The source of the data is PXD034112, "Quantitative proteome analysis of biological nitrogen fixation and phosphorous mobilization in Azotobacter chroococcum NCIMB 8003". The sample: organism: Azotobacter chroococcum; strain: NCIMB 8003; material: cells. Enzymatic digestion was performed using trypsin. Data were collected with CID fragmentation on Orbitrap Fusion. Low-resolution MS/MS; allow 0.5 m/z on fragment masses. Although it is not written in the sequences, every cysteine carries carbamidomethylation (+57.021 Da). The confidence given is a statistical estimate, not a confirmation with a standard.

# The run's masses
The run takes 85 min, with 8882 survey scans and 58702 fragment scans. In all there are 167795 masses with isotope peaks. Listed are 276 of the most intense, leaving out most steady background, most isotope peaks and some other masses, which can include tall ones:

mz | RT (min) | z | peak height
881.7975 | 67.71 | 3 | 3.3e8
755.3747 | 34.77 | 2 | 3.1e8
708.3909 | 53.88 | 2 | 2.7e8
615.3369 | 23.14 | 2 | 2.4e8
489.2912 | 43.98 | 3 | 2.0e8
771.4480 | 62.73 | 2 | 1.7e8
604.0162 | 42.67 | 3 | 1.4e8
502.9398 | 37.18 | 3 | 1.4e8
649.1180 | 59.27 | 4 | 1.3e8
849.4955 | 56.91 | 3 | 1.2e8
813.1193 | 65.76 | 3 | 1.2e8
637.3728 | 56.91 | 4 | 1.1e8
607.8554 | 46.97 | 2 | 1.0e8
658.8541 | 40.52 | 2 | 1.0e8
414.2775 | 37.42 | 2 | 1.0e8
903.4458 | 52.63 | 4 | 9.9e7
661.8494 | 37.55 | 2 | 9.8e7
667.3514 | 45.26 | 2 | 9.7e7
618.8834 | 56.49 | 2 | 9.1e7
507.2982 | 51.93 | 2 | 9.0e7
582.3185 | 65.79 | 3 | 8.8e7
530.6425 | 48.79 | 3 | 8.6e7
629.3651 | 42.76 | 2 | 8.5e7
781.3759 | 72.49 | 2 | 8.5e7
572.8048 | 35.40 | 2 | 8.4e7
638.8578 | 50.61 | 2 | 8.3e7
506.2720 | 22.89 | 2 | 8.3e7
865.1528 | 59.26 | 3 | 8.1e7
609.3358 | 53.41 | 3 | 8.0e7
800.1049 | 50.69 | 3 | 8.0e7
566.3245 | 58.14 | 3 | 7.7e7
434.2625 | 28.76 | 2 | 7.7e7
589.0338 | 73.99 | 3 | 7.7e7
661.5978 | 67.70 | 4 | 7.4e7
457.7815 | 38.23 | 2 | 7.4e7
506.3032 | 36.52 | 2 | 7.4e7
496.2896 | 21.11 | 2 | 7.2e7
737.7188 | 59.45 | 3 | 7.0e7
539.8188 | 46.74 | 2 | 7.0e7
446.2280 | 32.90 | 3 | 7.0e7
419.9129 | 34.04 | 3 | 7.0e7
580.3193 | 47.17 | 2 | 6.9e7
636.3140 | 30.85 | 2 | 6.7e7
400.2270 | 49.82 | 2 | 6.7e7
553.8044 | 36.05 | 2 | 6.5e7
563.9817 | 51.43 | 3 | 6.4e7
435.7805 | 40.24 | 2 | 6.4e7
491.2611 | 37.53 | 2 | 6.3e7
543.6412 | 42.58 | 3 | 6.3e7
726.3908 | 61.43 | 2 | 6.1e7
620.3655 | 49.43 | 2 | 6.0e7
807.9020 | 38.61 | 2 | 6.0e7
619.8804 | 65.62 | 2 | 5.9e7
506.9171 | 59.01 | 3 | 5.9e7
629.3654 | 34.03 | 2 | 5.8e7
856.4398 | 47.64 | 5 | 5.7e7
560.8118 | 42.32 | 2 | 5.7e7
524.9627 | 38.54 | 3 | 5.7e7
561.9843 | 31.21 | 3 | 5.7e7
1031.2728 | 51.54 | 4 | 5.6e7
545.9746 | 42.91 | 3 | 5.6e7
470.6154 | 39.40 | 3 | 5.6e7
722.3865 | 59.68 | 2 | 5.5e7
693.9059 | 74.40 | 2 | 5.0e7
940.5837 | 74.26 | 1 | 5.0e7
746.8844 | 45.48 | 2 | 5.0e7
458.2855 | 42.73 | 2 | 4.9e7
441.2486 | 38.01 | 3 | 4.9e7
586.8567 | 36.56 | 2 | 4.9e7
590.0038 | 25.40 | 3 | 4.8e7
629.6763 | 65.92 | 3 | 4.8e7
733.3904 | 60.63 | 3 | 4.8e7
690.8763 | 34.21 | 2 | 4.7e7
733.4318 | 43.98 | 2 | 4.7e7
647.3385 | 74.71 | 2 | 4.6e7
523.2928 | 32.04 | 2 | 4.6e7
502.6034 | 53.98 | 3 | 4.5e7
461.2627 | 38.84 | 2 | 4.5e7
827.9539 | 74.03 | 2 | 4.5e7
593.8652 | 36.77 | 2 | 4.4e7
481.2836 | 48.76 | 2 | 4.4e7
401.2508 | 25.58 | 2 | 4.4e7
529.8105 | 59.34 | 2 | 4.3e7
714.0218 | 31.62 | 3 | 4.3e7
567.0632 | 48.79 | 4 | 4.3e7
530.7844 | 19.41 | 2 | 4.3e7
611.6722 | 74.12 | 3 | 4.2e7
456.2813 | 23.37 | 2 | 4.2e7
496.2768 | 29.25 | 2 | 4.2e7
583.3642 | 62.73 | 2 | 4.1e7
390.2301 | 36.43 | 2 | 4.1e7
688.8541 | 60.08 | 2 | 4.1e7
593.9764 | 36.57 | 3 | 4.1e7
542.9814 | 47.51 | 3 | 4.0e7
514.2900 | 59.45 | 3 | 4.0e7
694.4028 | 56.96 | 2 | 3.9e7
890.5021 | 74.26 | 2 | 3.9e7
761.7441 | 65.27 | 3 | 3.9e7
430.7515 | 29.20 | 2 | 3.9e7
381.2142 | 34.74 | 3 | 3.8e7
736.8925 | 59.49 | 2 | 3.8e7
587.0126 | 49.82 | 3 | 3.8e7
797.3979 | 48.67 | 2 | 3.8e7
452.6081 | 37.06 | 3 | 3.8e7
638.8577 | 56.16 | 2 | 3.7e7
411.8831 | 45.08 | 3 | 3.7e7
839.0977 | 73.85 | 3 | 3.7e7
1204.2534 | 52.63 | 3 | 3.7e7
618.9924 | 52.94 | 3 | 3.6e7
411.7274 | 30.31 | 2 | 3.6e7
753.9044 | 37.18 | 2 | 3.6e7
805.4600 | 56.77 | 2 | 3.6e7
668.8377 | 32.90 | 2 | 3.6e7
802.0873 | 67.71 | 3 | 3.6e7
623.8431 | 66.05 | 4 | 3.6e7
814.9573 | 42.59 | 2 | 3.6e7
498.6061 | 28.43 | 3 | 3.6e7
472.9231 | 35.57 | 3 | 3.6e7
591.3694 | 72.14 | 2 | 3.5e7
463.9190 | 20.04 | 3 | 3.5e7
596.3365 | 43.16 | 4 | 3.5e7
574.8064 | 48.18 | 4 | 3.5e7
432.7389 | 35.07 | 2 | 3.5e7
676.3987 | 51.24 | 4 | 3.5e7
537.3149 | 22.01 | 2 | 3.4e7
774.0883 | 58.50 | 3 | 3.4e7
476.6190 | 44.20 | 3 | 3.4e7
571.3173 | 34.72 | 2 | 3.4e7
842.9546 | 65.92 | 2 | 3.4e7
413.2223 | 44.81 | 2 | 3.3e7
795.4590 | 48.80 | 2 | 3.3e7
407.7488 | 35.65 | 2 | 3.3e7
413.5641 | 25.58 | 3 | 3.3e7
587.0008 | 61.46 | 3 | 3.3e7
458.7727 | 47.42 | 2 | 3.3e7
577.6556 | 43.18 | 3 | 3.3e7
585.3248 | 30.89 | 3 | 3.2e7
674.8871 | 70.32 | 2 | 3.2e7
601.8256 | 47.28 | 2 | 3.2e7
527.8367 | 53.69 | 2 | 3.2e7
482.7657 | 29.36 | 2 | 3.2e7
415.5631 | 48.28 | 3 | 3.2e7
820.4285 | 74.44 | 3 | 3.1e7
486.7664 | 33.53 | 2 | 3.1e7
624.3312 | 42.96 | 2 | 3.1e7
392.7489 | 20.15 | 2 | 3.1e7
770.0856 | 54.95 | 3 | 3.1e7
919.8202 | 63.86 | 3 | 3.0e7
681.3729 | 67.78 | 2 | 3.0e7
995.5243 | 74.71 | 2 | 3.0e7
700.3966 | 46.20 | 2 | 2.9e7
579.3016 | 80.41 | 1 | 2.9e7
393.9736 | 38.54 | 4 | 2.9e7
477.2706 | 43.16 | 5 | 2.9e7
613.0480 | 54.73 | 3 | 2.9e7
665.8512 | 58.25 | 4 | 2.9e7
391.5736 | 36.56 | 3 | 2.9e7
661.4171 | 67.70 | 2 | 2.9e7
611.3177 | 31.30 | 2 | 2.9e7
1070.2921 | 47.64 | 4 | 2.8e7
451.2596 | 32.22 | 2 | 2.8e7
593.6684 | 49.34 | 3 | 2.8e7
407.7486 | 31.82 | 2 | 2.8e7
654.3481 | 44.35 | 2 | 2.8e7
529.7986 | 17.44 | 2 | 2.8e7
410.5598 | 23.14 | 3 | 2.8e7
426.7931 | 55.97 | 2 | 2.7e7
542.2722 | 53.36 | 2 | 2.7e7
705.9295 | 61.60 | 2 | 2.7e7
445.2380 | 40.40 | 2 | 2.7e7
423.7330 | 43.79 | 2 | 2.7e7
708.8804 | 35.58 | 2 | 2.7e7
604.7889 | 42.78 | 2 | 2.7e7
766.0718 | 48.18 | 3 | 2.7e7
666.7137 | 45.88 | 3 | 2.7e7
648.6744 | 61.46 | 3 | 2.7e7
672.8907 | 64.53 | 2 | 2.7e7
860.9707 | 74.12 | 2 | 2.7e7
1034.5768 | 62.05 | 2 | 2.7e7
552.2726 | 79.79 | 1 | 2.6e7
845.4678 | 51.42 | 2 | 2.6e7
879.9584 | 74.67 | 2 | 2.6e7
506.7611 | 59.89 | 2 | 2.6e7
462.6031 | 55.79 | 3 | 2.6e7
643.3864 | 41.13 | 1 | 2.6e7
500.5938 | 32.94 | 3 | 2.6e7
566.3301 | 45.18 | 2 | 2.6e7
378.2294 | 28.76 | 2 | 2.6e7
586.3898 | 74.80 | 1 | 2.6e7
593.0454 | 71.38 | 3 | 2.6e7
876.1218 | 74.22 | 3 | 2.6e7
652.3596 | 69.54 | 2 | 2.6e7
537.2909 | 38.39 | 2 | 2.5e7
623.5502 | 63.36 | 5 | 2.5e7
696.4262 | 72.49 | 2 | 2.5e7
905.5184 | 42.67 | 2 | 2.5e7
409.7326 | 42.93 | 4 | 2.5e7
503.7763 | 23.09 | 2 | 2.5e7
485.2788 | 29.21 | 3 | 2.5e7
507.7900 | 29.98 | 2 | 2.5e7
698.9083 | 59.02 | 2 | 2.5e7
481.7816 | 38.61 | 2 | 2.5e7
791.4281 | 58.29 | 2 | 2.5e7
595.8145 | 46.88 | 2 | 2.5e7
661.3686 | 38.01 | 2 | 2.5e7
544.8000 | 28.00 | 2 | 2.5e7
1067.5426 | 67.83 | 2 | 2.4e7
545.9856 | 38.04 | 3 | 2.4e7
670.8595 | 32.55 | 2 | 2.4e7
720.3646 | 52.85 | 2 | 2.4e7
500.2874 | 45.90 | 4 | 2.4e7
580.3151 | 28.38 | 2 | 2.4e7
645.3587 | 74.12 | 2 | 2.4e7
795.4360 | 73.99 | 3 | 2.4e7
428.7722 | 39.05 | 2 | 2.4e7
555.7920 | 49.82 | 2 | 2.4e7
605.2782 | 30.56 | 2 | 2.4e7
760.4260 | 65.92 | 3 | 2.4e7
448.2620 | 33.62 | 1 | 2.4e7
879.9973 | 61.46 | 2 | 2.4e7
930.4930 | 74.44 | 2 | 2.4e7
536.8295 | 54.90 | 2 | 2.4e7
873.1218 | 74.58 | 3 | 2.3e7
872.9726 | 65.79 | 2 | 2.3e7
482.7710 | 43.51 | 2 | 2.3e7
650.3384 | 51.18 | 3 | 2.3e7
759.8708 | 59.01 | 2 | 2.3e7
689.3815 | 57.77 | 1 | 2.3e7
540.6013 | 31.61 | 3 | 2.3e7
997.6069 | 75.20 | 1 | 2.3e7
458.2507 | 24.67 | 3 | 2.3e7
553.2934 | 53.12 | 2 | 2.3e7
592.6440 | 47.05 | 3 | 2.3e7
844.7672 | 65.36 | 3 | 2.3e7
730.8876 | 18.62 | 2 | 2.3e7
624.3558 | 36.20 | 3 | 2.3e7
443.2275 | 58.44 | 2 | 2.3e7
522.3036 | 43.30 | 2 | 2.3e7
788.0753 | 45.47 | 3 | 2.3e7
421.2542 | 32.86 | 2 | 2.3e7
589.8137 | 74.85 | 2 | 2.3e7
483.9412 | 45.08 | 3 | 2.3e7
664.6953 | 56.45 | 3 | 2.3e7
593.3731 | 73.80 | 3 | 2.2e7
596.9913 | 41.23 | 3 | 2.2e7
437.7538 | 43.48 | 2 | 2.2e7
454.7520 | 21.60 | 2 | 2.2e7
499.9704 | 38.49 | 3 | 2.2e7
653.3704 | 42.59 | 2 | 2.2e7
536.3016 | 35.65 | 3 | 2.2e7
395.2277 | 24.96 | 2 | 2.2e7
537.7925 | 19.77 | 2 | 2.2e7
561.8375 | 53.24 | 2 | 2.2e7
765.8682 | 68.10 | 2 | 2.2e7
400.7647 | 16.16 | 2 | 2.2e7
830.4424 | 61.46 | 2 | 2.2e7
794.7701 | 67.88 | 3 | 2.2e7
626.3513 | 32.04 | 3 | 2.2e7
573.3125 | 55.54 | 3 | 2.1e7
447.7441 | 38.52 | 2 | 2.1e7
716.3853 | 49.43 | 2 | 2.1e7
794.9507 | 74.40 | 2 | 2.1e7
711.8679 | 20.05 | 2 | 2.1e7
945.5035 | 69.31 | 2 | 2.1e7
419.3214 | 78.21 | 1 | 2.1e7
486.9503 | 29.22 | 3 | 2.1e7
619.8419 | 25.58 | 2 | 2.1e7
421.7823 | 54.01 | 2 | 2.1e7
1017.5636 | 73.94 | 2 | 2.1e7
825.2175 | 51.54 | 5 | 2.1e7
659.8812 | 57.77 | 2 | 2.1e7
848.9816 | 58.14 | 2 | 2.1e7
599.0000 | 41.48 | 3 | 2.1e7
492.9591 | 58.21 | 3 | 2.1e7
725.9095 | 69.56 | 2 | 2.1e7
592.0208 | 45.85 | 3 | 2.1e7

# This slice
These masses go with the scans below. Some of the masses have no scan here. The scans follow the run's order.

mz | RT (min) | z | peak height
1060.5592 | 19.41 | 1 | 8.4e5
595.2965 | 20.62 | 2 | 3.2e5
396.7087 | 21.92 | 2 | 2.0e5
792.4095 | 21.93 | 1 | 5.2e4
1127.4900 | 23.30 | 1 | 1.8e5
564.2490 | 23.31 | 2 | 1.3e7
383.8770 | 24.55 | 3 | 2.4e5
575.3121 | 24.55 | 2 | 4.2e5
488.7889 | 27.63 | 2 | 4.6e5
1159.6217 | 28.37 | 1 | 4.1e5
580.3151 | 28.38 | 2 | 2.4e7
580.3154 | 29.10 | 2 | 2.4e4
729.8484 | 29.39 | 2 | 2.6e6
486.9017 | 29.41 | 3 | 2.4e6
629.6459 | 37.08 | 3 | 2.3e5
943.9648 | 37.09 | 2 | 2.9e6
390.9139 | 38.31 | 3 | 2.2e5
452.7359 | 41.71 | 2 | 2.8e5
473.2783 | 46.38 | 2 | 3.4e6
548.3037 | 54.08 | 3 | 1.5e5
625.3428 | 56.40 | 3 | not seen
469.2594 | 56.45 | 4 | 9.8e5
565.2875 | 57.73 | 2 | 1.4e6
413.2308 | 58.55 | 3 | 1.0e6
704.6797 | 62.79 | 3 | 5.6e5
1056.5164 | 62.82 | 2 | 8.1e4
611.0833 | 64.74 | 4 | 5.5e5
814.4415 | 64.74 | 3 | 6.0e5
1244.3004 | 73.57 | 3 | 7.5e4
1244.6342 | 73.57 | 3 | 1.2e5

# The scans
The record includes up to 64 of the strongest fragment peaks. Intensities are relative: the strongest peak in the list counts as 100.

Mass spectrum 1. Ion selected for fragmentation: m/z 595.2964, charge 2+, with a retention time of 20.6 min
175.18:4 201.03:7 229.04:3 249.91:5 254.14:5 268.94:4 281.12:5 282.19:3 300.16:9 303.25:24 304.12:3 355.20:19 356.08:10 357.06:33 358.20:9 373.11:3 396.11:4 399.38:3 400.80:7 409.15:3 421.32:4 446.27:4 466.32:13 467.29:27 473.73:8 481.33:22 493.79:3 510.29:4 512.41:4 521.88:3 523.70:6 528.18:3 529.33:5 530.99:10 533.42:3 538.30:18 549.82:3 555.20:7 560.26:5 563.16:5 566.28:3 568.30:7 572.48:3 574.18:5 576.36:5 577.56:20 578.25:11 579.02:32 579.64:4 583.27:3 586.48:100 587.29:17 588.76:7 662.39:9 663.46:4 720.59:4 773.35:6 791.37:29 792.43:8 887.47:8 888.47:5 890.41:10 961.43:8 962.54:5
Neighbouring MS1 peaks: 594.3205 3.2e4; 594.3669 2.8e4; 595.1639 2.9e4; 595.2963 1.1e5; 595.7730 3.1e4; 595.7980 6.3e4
What it could be:
* EVAVEEDDKR (very strong)
Fragment ions:
- 586.48: precursor-H2O(2+)
- 791.37: y6
- 303.25: y2
- 481.33: y8(2+)
- 890.41: y7
- 530.99: y9(2+)
- 662.39: y5
- 300.16: b3
- 961.43: y8
- 792.43: y6+i
- 887.47: b8
- 773.35: y6-H2O
- 962.54: y8+i
- 888.47: b8+i
- 663.46: y5+i
- 175.18: y1
- 510.29: b5-H2O
- 399.38: b4
- 533.42: y4
- 229.04: b2

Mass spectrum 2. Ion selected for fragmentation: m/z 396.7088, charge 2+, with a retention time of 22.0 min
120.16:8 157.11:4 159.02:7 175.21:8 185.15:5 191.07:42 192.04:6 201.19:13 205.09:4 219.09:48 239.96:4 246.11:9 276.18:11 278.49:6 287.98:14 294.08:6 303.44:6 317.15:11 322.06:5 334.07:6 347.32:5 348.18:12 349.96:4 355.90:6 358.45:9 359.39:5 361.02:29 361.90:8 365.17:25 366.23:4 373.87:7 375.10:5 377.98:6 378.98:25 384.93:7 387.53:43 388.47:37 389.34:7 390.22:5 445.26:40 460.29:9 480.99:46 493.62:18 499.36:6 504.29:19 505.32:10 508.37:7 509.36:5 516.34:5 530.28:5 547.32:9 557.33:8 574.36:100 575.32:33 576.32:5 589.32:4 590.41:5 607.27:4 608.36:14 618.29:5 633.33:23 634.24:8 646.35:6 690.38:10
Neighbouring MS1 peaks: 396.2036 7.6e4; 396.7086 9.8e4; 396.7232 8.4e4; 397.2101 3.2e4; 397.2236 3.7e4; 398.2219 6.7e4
What it could be:
* AFEQAAR (strong)
Fragment ions:
- 574.36: y5
- 219.09: b2
- 387.53: precursor-H2O(2+)
- 191.07: a2
- 445.26: y4
- 575.32: y5+i
- 201.19: b2-H2O
- 348.18: b3
- 317.15: y3
- 547.32: b5
- 246.11: y2
- 120.16: Imm-F
- 175.21: y1
- 557.33: y5-NH3
- 530.28: b5-NH3
- 618.29: b6
- 157.11: y1-H2O

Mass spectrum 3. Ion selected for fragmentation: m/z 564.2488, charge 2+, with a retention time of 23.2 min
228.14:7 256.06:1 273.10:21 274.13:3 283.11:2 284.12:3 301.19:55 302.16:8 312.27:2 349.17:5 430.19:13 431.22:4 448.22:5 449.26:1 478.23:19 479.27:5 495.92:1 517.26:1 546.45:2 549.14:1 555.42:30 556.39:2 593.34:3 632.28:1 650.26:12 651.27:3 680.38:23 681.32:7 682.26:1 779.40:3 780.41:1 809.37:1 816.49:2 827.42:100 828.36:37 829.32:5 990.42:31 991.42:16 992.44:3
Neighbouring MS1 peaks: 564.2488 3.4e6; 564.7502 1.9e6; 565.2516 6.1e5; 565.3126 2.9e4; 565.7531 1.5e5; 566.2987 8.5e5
What it could be:
* HYFSDESSR (very strong)
Fragment ions:
- 827.42: y7
- 301.19: b2
- 828.36: y7+i
- 990.42: y8
- 555.42: precursor-H2O(2+)
- 680.38: y6
- 273.10: a2
- 478.23: y4
- 991.42: y8+i
- 430.19: b3-H2O
- 650.26: b5
- 681.32: y6+i
- 448.22: b3
- 349.17: y3
- 479.27: y4+i
- 779.40: b6
- 651.27: b5+i
- 593.34: y5
- 284.12: b2-NH3
- 283.11: b2-H2O
- 809.37: y7-H2O
- 780.41: b6+i
- 632.28: b5-H2O
- 517.26: b4-H2O
- 449.26: b3+i

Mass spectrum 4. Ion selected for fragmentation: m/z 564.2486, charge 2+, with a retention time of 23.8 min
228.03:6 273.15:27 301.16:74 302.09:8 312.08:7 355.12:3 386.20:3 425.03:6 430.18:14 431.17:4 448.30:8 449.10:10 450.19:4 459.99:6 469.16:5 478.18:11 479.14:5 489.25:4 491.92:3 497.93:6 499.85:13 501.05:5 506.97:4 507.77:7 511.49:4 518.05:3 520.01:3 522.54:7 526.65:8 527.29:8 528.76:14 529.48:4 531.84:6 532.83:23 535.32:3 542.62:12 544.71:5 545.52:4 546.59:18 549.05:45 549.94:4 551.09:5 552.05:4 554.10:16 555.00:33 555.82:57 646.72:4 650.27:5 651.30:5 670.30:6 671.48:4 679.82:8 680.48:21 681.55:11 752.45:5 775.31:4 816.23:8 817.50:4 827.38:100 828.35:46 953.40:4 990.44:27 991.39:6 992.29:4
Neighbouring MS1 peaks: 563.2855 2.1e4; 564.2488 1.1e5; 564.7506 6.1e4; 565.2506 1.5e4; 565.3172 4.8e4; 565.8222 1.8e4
The same precursor as scan 3. Shared peaks include scan 3's b2, b3, b5, y4, y6, y7 and y8.
What it could be:
* HYFSDESSR (very strong)
Fragment ions:
- 827.38: y7
- 301.16: b2
- 828.35: y7+i
- 555.00: precursor-H2O(2+)
- 273.15: a2
- 990.44: y8
- 680.48: y6
- 430.18: b3-H2O
- 478.18: y4
- 681.55: y6+i
- 448.30: b3
- 991.39: y8+i
- 650.27: b5
- 431.17: b3-H2O+i
- 953.40: b8
- 535.32: b4

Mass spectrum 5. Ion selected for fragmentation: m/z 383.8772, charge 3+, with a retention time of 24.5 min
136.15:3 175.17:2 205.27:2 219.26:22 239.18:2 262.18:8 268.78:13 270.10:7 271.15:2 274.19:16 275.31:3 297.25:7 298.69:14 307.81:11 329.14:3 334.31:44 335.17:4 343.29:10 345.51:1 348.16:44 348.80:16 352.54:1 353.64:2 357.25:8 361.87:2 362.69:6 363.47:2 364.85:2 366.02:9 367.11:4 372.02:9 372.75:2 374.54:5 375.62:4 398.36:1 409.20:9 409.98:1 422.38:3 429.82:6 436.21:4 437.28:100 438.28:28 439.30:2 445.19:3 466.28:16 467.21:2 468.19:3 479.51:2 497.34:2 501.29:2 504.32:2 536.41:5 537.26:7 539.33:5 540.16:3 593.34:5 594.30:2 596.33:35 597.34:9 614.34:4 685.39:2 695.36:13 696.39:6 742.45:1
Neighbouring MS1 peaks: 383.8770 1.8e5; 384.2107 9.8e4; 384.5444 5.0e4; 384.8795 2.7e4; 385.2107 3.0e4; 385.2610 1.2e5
What it could be:
* EAREAGVYVR (very strong)
Fragment ions:
- 437.28: y3
- 348.16: b7-H2O(2+)
- 596.33: b6-H2O
- 438.28: y3+i
- 219.26: y3(2+)
- 466.28: y8-H2O(2+)
- 274.19: y2
- 298.69: b6-H2O(2+)
- 268.78: y4(2+)
- 695.36: b7-H2O
- 307.81: b6(2+)
- 597.34: b6-H2O+i
- 297.25: y5(2+)
- 593.34: y5
- 536.41: y4
- 614.34: b6
- 136.15: Imm-Y
- 329.14: a3
- 175.17: y1
- 594.30: y5+i

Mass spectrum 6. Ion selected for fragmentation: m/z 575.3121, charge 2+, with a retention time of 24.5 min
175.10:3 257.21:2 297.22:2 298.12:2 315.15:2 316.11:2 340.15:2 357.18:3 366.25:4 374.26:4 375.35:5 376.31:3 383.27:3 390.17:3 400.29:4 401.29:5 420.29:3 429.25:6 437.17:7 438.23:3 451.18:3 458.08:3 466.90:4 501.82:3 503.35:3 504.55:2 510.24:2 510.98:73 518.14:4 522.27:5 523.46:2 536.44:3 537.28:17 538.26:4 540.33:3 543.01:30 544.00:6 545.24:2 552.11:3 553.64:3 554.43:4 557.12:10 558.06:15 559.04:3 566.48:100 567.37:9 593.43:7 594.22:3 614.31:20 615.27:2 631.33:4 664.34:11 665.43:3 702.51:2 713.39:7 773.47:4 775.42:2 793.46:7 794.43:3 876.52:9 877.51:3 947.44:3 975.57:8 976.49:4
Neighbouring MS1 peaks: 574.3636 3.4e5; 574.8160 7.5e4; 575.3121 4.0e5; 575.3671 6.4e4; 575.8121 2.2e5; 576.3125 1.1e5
The same neutral mass as scan 5, at another charge and at about the same time. The peaks in common include scan 5's b6, y1, y3, y4 and y5.
What it could be:
* EAREAGVYVR (very strong)
Fragment ions:
- 566.48: precursor-H2O(2+)
- 510.98: y9(2+)
- 614.31: b6
- 664.34: y6
- 557.12: b5
- 876.52: b8
- 975.57: b9
- 593.43: y5
- 793.46: y7
- 437.17: y3
- 713.39: b7
- 976.49: b9+i
- 175.10: y1
- 665.43: y6+i
- 420.29: y3-NH3
- 357.18: b3
- 877.51: b8+i
- 794.43: y7+i
- 536.44: y4
- 438.23: y3+i
- 540.33: b5-NH3
- 257.21: y2-NH3
- 775.42: y7-H2O
- 615.27: b6+i
- 340.15: b3-NH3

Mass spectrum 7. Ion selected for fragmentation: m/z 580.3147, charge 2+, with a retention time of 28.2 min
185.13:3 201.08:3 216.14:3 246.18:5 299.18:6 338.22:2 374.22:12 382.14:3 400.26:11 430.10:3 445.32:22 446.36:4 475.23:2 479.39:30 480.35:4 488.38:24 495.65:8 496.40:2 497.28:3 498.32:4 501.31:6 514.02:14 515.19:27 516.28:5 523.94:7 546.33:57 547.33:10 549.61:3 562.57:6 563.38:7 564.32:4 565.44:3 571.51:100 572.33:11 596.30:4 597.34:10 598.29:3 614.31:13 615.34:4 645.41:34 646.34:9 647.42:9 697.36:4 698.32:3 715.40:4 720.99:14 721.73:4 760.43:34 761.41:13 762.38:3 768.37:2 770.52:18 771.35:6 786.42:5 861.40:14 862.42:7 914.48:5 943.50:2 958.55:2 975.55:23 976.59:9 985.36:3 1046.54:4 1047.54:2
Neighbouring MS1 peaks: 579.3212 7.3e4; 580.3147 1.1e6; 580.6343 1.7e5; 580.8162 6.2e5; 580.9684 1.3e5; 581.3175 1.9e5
What it could be:
* IANTDVTAQAR (very strong)
Fragment ions:
- 571.51: precursor-H2O(2+)
- 546.33: y5
- 760.43: y7
- 645.41: y6
- 479.39: y9-H2O(2+)
- 515.19: b5
- 488.38: y9(2+)
- 975.55: y9
- 445.32: y4
- 861.40: y8
- 761.41: y7+i
- 614.31: b6
- 374.22: y3
- 400.26: b4
- 597.34: b6-NH3
- 547.33: y5+i
- 646.34: y6+i
- 976.59: y9+i
- 862.42: y8+i
- 523.94: y10(2+)
- 299.18: b3
- 516.28: b5+i
- 786.42: b8
- 914.48: b9
- 246.18: y2
- 498.32: b5-NH3
- 596.30: b6-H2O
- 697.36: b7-H2O
- 615.34: b6+i
- 715.40: b7
- 1046.54: y10
- 446.36: y4+i
- 497.28: b5-H2O
- 598.29: b6-NH3+i
- 185.13: b2
- 1047.54: y10+i
- 958.55: y9-NH3
- 768.37: b8-H2O

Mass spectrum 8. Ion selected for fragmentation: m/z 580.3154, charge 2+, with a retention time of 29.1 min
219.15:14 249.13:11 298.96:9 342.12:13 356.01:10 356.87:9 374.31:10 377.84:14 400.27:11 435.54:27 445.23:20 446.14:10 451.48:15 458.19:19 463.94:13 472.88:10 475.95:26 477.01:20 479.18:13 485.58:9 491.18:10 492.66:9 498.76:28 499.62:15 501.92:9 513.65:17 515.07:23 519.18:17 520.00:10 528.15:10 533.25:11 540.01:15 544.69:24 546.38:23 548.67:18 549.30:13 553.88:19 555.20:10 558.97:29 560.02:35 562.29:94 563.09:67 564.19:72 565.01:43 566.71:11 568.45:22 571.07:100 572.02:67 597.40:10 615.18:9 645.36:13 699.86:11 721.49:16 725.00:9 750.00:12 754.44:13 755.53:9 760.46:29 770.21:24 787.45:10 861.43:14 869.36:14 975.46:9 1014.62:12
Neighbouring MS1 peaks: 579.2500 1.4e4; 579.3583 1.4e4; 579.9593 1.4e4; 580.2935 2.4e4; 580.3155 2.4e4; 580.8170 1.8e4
The same precursor as scan 7. Shared peaks include scan 7's b4, y3, y4, y5, y6, y7, y8 and y9.
What it could be:
* IANTDVTAQAR (very strong)
Fragment ions:
- 571.07: precursor-H2O(2+)
- 760.46: y7
- 546.38: y5
- 445.23: y4
- 861.43: y8
- 645.36: y6
- 400.27: b4
- 374.31: y3
- 597.40: b6-NH3
- 975.46: y9

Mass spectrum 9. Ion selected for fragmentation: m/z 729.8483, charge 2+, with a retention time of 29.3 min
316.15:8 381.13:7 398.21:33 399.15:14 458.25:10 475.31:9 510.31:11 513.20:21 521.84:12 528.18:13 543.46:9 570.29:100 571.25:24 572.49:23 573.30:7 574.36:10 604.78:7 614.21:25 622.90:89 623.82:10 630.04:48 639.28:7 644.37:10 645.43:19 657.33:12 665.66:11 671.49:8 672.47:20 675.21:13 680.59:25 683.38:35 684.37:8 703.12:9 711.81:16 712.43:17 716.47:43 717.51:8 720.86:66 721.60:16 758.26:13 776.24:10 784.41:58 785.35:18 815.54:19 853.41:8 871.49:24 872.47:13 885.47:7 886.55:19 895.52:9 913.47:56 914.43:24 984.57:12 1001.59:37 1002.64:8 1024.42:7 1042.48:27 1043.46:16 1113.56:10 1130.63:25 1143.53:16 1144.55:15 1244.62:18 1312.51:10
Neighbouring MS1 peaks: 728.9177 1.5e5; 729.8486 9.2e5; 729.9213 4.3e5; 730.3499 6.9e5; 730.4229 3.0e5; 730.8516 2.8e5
What it could be:
* DVTTEETIGDGGHK (very strong)
Fragment ions:
- 570.29: y6
- 622.90: y12(2+)
- 720.86: precursor-H2O(2+)
- 784.41: y8
- 913.47: y9
- 683.38: y7
- 398.21: y4
- 1042.48: y10
- 871.49: b8-H2O
- 914.43: y9+i
- 571.25: y6+i
- 513.20: y5
- 672.47: y13(2+)
- 1244.62: y12
- 785.35: y8+i
- 1143.53: y11
- 675.21: b6
- 758.26: b7-H2O
- 872.47: b8-H2O+i
- 528.18: b5-H2O
- 657.33: b6-H2O
- 521.84: y10(2+)
- 1312.51: b13
- 776.24: b7
- 684.37: y7+i
- 316.15: b3
- 1024.42: y10-H2O
- 381.13: y4-NH3

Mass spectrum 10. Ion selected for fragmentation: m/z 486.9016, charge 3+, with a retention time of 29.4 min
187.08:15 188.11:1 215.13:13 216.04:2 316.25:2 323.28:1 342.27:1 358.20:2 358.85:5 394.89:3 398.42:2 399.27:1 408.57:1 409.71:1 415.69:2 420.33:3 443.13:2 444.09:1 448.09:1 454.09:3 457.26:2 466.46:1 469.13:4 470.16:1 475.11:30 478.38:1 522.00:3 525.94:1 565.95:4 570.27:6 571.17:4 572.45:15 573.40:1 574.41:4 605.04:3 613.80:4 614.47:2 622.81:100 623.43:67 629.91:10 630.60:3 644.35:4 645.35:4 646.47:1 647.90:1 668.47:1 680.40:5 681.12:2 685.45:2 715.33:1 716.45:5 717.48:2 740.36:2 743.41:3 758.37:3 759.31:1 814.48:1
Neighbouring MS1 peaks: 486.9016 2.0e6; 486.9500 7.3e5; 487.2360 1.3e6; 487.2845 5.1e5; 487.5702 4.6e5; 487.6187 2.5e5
What it could be:
* DVTTEETIGDGGHK (very strong)
Fragment ions:
- 622.81: y12(2+)
- 572.45: y11(2+)
- 187.08: a2
- 215.13: b2
- 570.27: y6
- 758.37: b7-H2O
- 457.26: y9(2+)
- 759.31: b7-H2O+i

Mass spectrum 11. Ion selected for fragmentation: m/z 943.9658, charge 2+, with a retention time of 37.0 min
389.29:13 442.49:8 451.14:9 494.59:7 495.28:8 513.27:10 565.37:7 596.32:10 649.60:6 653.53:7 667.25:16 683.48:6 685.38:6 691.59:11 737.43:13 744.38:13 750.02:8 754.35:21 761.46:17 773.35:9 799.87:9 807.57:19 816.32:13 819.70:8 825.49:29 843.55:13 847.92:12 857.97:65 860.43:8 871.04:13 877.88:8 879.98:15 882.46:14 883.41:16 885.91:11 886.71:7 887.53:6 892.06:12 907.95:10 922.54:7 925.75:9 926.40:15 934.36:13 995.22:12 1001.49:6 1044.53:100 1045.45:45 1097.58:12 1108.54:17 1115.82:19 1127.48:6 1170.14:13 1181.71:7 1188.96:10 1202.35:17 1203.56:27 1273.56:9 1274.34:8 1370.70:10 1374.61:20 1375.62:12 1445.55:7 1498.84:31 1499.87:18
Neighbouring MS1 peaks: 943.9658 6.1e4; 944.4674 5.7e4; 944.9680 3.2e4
What it could be:
* ATPATATASAPSVKDEPDAS (very strong)
Fragment ions:
- 1044.53: y10
- 857.97: y18(2+)
- 1045.45: y10+i
- 1498.84: b16
- 825.49: b10-H2O
- 1374.61: y14
- 1499.87: b16+i
- 761.46: y7
- 744.38: y7-NH3 or a9
- 843.55: b10
- 389.29: y4
- 1097.58: y11-H2O
- 1375.62: y14+i
- 596.32: b7-H2O
- 513.27: b6
- 1273.56: y13
- 860.43: y8
- 495.28: b6-H2O
- 750.02: b16(2+)
- 922.54: b11-H2O
- 685.38: b8

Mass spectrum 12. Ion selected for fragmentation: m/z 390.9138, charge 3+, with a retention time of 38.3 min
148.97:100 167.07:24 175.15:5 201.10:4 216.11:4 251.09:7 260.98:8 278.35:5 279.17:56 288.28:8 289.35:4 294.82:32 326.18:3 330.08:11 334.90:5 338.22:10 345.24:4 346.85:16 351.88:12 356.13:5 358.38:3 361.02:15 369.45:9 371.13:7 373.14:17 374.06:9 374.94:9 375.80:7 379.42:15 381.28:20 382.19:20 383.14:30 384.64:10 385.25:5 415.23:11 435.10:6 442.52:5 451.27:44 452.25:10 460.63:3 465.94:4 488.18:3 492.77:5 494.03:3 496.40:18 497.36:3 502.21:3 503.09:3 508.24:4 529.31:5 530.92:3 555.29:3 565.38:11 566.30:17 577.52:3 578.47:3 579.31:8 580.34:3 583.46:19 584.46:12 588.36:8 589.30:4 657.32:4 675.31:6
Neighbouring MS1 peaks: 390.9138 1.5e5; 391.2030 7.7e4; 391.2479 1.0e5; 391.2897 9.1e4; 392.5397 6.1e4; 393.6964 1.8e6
What it could be:
* RLLLSHYLR (very strong)
Fragment ions:
- 451.27: y3
- 294.82: y4(2+)
- 383.14: b3
- 583.46: b5
- 496.40: b4
- 361.02: b6(2+)
- 351.88: b6-H2O(2+)
- 565.38: b5-H2O
- 338.22: y5(2+)
- 452.25: y3+i
- 288.28: y2
- 588.36: y4
- 675.31: y5
- 175.15: y1
- 497.36: b4+i

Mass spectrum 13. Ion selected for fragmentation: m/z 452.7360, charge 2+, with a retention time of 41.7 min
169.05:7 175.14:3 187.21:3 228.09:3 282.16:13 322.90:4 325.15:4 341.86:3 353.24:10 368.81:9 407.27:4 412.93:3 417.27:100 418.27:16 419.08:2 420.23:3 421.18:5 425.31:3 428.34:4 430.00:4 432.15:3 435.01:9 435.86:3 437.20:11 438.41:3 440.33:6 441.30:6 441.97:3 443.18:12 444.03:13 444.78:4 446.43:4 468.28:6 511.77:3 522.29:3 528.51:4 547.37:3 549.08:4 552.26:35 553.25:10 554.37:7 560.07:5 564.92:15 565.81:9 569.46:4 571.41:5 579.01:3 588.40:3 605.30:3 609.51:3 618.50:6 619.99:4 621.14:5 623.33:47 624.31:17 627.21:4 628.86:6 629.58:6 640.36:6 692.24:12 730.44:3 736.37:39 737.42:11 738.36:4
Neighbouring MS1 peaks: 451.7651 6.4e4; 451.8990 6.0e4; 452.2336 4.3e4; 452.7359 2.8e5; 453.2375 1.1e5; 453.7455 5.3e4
What it could be:
* APLADFDR (very strong)
Fragment ions:
- 417.27: y7(2+)
- 623.33: y5
- 736.37: y6
- 552.26: y4
- 624.31: y5+i
- 444.03: precursor-H2O(2+)
- 282.16: b3
- 437.20: y3
- 737.42: y6+i
- 353.24: b4
- 553.25: y4+i
- 368.81: y6(2+)
- 169.05: b2
- 468.28: b5
- 175.14: y1
- 605.30: y5-H2O
- 420.23: y3-NH3
- 730.44: b7

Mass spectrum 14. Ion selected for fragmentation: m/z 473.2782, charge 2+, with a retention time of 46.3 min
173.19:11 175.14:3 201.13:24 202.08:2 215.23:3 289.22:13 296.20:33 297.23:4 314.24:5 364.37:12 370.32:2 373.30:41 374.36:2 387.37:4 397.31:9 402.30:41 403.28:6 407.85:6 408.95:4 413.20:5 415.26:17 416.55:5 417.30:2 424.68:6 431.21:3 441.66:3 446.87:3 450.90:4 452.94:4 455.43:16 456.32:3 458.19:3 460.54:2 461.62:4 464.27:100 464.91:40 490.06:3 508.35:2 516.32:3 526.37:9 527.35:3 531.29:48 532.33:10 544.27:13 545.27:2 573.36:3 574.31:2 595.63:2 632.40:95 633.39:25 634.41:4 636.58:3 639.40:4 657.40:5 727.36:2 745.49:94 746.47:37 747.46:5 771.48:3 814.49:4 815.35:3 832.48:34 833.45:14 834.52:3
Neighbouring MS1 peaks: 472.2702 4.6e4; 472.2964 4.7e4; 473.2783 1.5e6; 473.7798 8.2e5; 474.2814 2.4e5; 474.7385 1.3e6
What it could be:
* ISLTELNR (very strong)
Fragment ions:
- 464.27: precursor-H2O(2+)
- 632.40: y5
- 745.49: y6
- 531.29: y4
- 373.30: y6(2+)
- 402.30: y3
- 746.47: y6+i
- 832.48: y7
- 296.20: b3-H2O
- 633.39: y5+i
- 201.13: b2
- 415.26: b4
- 833.45: y7+i
- 289.22: y2
- 544.27: b5
- 364.37: y6-H2O(2+)
- 173.19: a2
- 532.33: y4+i
- 526.37: b5-H2O
- 397.31: b4-H2O
- 403.28: y3+i
- 314.24: b3
- 657.40: b6
- 814.49: y7-H2O
- 639.40: b6-H2O
- 175.14: y1
- 771.48: b7
- 527.35: b5-H2O+i
- 516.32: a5
- 545.27: b5+i
- 727.36: y6-H2O

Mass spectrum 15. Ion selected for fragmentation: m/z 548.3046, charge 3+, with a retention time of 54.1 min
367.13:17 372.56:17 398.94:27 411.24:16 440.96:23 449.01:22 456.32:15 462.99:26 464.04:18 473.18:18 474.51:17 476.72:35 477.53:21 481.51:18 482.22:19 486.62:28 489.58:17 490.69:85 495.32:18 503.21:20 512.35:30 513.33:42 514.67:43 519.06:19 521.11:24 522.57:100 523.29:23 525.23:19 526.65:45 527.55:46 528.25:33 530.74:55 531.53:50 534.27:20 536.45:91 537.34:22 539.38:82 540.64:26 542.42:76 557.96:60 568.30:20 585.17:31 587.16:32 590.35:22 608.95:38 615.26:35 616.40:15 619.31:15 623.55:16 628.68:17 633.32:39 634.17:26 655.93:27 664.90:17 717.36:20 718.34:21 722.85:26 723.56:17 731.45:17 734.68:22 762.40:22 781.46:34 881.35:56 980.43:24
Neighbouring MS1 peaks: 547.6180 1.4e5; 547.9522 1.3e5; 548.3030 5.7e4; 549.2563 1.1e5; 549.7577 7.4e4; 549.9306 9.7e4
What it could be: no peptide assigned

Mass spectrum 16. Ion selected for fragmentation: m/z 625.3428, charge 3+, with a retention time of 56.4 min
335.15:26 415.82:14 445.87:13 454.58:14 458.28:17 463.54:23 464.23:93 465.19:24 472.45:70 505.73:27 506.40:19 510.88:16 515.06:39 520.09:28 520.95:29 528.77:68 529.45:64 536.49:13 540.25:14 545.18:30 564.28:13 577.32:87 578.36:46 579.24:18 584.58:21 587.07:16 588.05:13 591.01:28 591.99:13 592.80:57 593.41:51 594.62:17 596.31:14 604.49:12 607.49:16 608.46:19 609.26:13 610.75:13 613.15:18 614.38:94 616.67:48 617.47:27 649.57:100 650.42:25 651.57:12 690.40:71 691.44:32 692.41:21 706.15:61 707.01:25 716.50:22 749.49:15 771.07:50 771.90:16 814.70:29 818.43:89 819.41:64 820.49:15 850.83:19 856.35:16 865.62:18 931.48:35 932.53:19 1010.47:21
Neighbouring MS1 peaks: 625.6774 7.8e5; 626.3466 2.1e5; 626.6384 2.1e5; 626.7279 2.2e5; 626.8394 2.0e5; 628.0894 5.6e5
What it could be:
* RKGSTGENLLQLLECR (very strong)
Fragment ions:
- 649.57: b12(2+)
- 464.23: y3
- 818.43: y6
- 577.32: y4
- 690.40: y5
- 472.45: b9(2+)
- 528.77: b10(2+)
- 706.15: b13(2+)
- 592.80: b11(2+)
- 931.48: y7
- 691.44: y5+i
- 335.15: y2
- 465.19: y3+i
- 932.53: y7+i
- 415.82: b8(2+)

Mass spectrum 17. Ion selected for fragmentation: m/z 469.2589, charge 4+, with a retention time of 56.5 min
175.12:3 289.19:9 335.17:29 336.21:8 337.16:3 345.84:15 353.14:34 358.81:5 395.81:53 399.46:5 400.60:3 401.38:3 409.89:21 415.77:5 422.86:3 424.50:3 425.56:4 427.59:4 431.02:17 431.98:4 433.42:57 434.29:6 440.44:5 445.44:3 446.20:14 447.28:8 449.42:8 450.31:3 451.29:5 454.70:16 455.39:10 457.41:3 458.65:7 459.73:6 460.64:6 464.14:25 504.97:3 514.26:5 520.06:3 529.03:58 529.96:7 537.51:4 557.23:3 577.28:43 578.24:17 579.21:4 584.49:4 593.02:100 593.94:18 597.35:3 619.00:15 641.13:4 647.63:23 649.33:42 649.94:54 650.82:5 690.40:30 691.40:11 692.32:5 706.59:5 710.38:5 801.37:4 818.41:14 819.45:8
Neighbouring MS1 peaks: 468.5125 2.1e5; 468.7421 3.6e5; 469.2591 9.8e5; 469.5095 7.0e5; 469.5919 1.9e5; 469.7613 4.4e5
Same neutral mass as scan 16, in a different charge state and at about the same time. Shared peaks include that scan's b10(2+), b11(2+), b12(2+), y2, y3, y4, y5 and y6.
What it could be:
* RKGSTGENLLQLLECR (very strong)
Fragment ions:
- 593.02: b11(2+)
- 529.03: b10(2+)
- 433.42: b12(3+)
- 395.81: b11(3+)
- 577.28: y4
- 649.33: b12(2+)
- 353.14: b10(3+)
- 690.40: y5
- 335.17: y2
- 464.14: y3
- 409.89: y6(2+)
- 578.24: y4+i
- 345.84: y5(2+)
- 446.20: y3-H2O
- 818.41: y6
- 691.40: y5+i
- 289.19: y4(2+)
- 819.45: y6+i
- 415.77: b8(2+)
- 801.37: y6-NH3
- 175.12: y1

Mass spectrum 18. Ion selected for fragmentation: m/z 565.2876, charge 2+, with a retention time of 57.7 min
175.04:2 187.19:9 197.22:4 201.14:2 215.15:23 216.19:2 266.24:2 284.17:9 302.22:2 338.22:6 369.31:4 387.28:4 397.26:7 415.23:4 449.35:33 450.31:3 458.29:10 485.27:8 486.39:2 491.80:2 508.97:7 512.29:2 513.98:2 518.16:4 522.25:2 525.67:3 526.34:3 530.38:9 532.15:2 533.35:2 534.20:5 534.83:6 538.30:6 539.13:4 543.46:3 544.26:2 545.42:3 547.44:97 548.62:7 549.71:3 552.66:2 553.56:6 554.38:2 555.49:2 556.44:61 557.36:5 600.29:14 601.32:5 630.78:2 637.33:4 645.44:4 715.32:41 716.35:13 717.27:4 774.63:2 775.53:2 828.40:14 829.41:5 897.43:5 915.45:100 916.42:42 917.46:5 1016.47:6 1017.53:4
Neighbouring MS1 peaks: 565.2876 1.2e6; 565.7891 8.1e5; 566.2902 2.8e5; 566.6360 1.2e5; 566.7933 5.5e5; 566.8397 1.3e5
What it could be:
* LTSLDDFYR (moderate)
* LTSIDDFYR (very weak)
The I/L forms fit the peaks equally well.
Fragment ions under the best match:
- 915.45: y7
- 556.44: precursor-H2O(2+)
- 916.42: y7+i
- 715.32: y5
- 449.35: y7-H2O(2+)
- 215.15: b2
- 828.40: y6
- 600.29: y4
- 716.35: y5+i
- 458.29: y7(2+)
- 284.17: b3-H2O
- 530.38: b5
- 187.19: a2
- 485.27: y3
- 397.26: b4-H2O
- 338.22: y2
- 1016.47: y8
- 829.41: y6+i
- 897.43: y7-H2O
- 601.32: y4+i
- 415.23: b4
- 645.44: b6
- 197.22: b2-H2O
- 387.28: a4
- 1017.53: y8+i
- 175.04: y1
- 486.39: y3+i
- 512.29: b5-H2O
- 302.22: b3

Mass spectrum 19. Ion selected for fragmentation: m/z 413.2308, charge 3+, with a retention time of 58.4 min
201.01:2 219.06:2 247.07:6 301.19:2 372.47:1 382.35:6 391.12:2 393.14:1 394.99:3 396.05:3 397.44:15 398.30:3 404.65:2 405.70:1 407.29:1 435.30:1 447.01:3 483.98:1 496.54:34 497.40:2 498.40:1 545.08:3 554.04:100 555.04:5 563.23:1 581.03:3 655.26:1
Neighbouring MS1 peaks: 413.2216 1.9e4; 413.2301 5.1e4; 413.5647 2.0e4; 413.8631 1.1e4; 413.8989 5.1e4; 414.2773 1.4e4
What it could be:
* MDVESLKLFR (strong)
Fragment ions:
- 554.04: y9(2+)
- 496.54: y8(2+)
- 247.07: b2
- 382.35: y6(2+)

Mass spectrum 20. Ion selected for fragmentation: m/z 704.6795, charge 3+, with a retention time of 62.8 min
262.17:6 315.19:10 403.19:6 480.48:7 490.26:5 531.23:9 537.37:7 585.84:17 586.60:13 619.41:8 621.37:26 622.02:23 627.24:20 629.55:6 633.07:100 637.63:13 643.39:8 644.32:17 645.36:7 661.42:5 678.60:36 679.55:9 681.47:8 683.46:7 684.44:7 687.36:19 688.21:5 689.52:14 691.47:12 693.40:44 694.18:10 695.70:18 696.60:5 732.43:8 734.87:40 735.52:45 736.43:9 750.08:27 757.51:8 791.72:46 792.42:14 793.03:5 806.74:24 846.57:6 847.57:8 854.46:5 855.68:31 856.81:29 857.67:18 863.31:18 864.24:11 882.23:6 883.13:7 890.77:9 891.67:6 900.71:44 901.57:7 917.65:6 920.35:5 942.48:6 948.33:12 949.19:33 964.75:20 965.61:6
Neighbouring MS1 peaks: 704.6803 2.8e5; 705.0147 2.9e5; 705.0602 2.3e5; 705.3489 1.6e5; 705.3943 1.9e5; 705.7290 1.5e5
What it could be:
* SEWQILNAPHFECVPER (very strong)
Fragment ions:
- 633.07: y15(3+)
- 791.72: y13(2+)
- 734.87: y12(2+)
- 678.60: y11(2+)
- 855.68: y14(2+)
- 621.37: y10(2+)
- 806.74: b13(2+)
- 585.84: y9(2+)
- 644.32: b5
- 948.33: y15(2+)
- 531.23: b4
- 757.51: b6
- 645.36: b5+i
- 537.37: y8(2+)
- 403.19: b3
- 942.48: b8
- 854.46: b7-NH3

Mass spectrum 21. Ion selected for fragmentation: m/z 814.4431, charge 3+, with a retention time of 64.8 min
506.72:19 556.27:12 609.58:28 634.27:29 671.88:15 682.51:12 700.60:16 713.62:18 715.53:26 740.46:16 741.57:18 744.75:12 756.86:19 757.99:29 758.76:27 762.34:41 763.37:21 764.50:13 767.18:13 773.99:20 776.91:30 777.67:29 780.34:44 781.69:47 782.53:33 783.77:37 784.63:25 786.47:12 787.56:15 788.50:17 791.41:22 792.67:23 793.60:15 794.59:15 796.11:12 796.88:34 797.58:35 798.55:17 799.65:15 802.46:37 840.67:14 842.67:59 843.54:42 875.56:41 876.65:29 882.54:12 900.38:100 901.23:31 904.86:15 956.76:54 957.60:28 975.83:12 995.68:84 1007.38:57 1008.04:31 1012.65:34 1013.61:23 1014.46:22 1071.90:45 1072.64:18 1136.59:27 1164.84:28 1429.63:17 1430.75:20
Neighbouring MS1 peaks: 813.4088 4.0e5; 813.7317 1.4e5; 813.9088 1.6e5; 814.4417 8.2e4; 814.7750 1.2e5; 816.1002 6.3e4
What it could be:
* LGEETIDSSERLVHLQFQALR (very strong)
Fragment ions:
- 900.38: y15(2+)
- 842.67: y14(2+)
- 1007.38: y17(2+)
- 956.76: y16(2+)
- 1071.90: y18(2+)
- 762.34: y6
- 875.56: y7
- 783.77: b14(2+)
- 1012.65: y8
- 776.91: y20(3+)
- 876.65: y7+i
- 634.27: y5
- 1164.84: y20(2+)
- 609.58: b11(2+)
- 715.53: b13(2+)
- 1013.61: y8+i
- 763.37: y6+i
- 506.72: y8(2+)
- 1429.63: b13
- 904.86: b16(2+)
- 671.88: y17(3+)
- 840.67: b15(2+)

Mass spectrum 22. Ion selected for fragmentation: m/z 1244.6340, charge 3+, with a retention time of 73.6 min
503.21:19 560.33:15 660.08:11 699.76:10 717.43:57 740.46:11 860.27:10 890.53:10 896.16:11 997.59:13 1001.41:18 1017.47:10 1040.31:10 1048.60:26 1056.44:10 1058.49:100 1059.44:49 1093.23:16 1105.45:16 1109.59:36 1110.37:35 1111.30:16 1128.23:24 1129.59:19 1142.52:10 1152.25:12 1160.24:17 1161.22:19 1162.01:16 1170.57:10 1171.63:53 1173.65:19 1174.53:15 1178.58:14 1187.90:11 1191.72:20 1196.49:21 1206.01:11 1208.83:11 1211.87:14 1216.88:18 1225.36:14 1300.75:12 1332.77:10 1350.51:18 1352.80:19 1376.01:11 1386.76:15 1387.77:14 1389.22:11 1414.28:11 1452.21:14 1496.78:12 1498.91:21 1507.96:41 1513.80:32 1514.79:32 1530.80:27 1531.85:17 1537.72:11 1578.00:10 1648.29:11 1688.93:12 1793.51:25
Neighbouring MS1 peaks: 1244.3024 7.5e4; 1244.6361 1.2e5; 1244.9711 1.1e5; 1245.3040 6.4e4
What it could be:
* QLQDFAADKGLYYPVDFASAGSSQIGGNIGTNAGGIK picked at isotope +1 (strong)
Fragment ions:
- 1058.49: y12
- 717.43: y8
- 1171.63: y13
- 1059.44: y12+i
- 1507.96: b29(2+)
- 1109.59: y24(2+)
- 1513.80: b13
- 1530.80: y17
- 1498.91: b29-H2O(2+)
- 1129.59: b21(2+)
- 1216.88: b23(2+)
- 1350.51: b12
- 1001.41: y11
- 1531.85: y17+i
- 1386.76: y15
- 1387.77: y15+i
- 1688.93: y19
- 1496.78: b13-NH3
- 1170.57: b11-NH3
- 1017.47: b9
- 1056.44: b10-H2O or b19-H2O(2+)

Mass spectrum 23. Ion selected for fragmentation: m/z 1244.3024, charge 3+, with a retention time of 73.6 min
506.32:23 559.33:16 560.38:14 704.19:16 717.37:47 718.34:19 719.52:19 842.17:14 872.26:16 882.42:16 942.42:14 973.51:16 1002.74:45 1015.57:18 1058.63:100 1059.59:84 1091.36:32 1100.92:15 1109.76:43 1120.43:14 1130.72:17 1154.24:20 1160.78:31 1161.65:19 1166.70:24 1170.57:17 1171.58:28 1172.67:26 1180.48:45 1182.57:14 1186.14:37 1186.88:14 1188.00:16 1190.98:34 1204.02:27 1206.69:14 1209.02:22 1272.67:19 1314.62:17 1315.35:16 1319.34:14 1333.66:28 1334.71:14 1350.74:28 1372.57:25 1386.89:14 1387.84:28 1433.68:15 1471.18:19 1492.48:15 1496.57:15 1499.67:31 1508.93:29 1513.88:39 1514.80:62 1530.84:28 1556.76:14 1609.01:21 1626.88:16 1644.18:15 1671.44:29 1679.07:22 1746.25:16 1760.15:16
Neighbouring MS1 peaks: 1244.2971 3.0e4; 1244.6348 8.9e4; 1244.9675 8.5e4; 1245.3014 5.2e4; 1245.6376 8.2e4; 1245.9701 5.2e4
What it could be:
* QLQDFAADKGLYYPVDFASAGSSQIGGNIGTNAGGIK (strong)
Fragment ions:
- 1058.63: y12
- 1059.59: y12+i
- 1514.80: y31(2+)
- 717.37: y8
- 1002.74: y22-H2O(2+)
- 1109.76: y24(2+)
- 1513.88: b13
- 1190.98: y25(2+)
- 1171.58: y13
- 1350.74: b12
- 1530.84: y17
- 1333.66: b12-NH3
- 1172.67: y13+i
- 1272.67: y26(2+)
- 718.34: y8+i
- 1170.57: b11-NH3
- 559.33: y6
- 1644.18: b32(2+)
- 1334.71: b12-NH3+i
- 1386.89: y15

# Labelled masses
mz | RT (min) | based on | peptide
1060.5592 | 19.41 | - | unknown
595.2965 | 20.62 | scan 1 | EVAVEEDDKR
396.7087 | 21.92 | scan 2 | AFEQAAR
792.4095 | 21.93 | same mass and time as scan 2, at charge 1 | AFEQAAR
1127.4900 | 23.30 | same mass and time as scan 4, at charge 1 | HYFSDESSR
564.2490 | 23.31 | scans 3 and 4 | HYFSDESSR
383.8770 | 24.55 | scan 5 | EAREAGVYVR
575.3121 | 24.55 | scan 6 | EAREAGVYVR
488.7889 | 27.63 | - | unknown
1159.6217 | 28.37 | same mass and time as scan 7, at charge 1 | IANTDVTAQAR
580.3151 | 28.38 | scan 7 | IANTDVTAQAR
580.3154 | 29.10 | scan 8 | IANTDVTAQAR
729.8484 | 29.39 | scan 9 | DVTTEETIGDGGHK
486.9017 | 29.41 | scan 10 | DVTTEETIGDGGHK
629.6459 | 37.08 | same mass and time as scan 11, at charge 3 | ATPATATASAPSVKDEPDAS
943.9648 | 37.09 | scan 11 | ATPATATASAPSVKDEPDAS
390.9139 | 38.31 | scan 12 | RLLLSHYLR
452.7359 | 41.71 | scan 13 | APLADFDR
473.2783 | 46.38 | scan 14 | ISLTELNR
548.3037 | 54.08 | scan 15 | unknown
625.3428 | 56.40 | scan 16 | RKGSTGENLLQLLECR
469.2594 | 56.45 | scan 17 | RKGSTGENLLQLLECR
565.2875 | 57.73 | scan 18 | LTSLDDFYR (I or L uncertain)
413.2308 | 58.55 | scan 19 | MDVESLKLFR
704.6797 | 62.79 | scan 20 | SEWQILNAPHFECVPER
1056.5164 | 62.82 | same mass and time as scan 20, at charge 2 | SEWQILNAPHFECVPER
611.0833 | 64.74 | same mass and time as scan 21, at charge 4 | LGEETIDSSERLVHLQFQALR
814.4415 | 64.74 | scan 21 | LGEETIDSSERLVHLQFQALR
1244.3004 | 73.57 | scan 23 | QLQDFAADKGLYYPVDFASAGSSQIGGNIGTNAGGIK
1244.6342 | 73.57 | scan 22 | QLQDFAADKGLYYPVDFASAGSSQIGGNIGTNAGGIK picked at isotope +1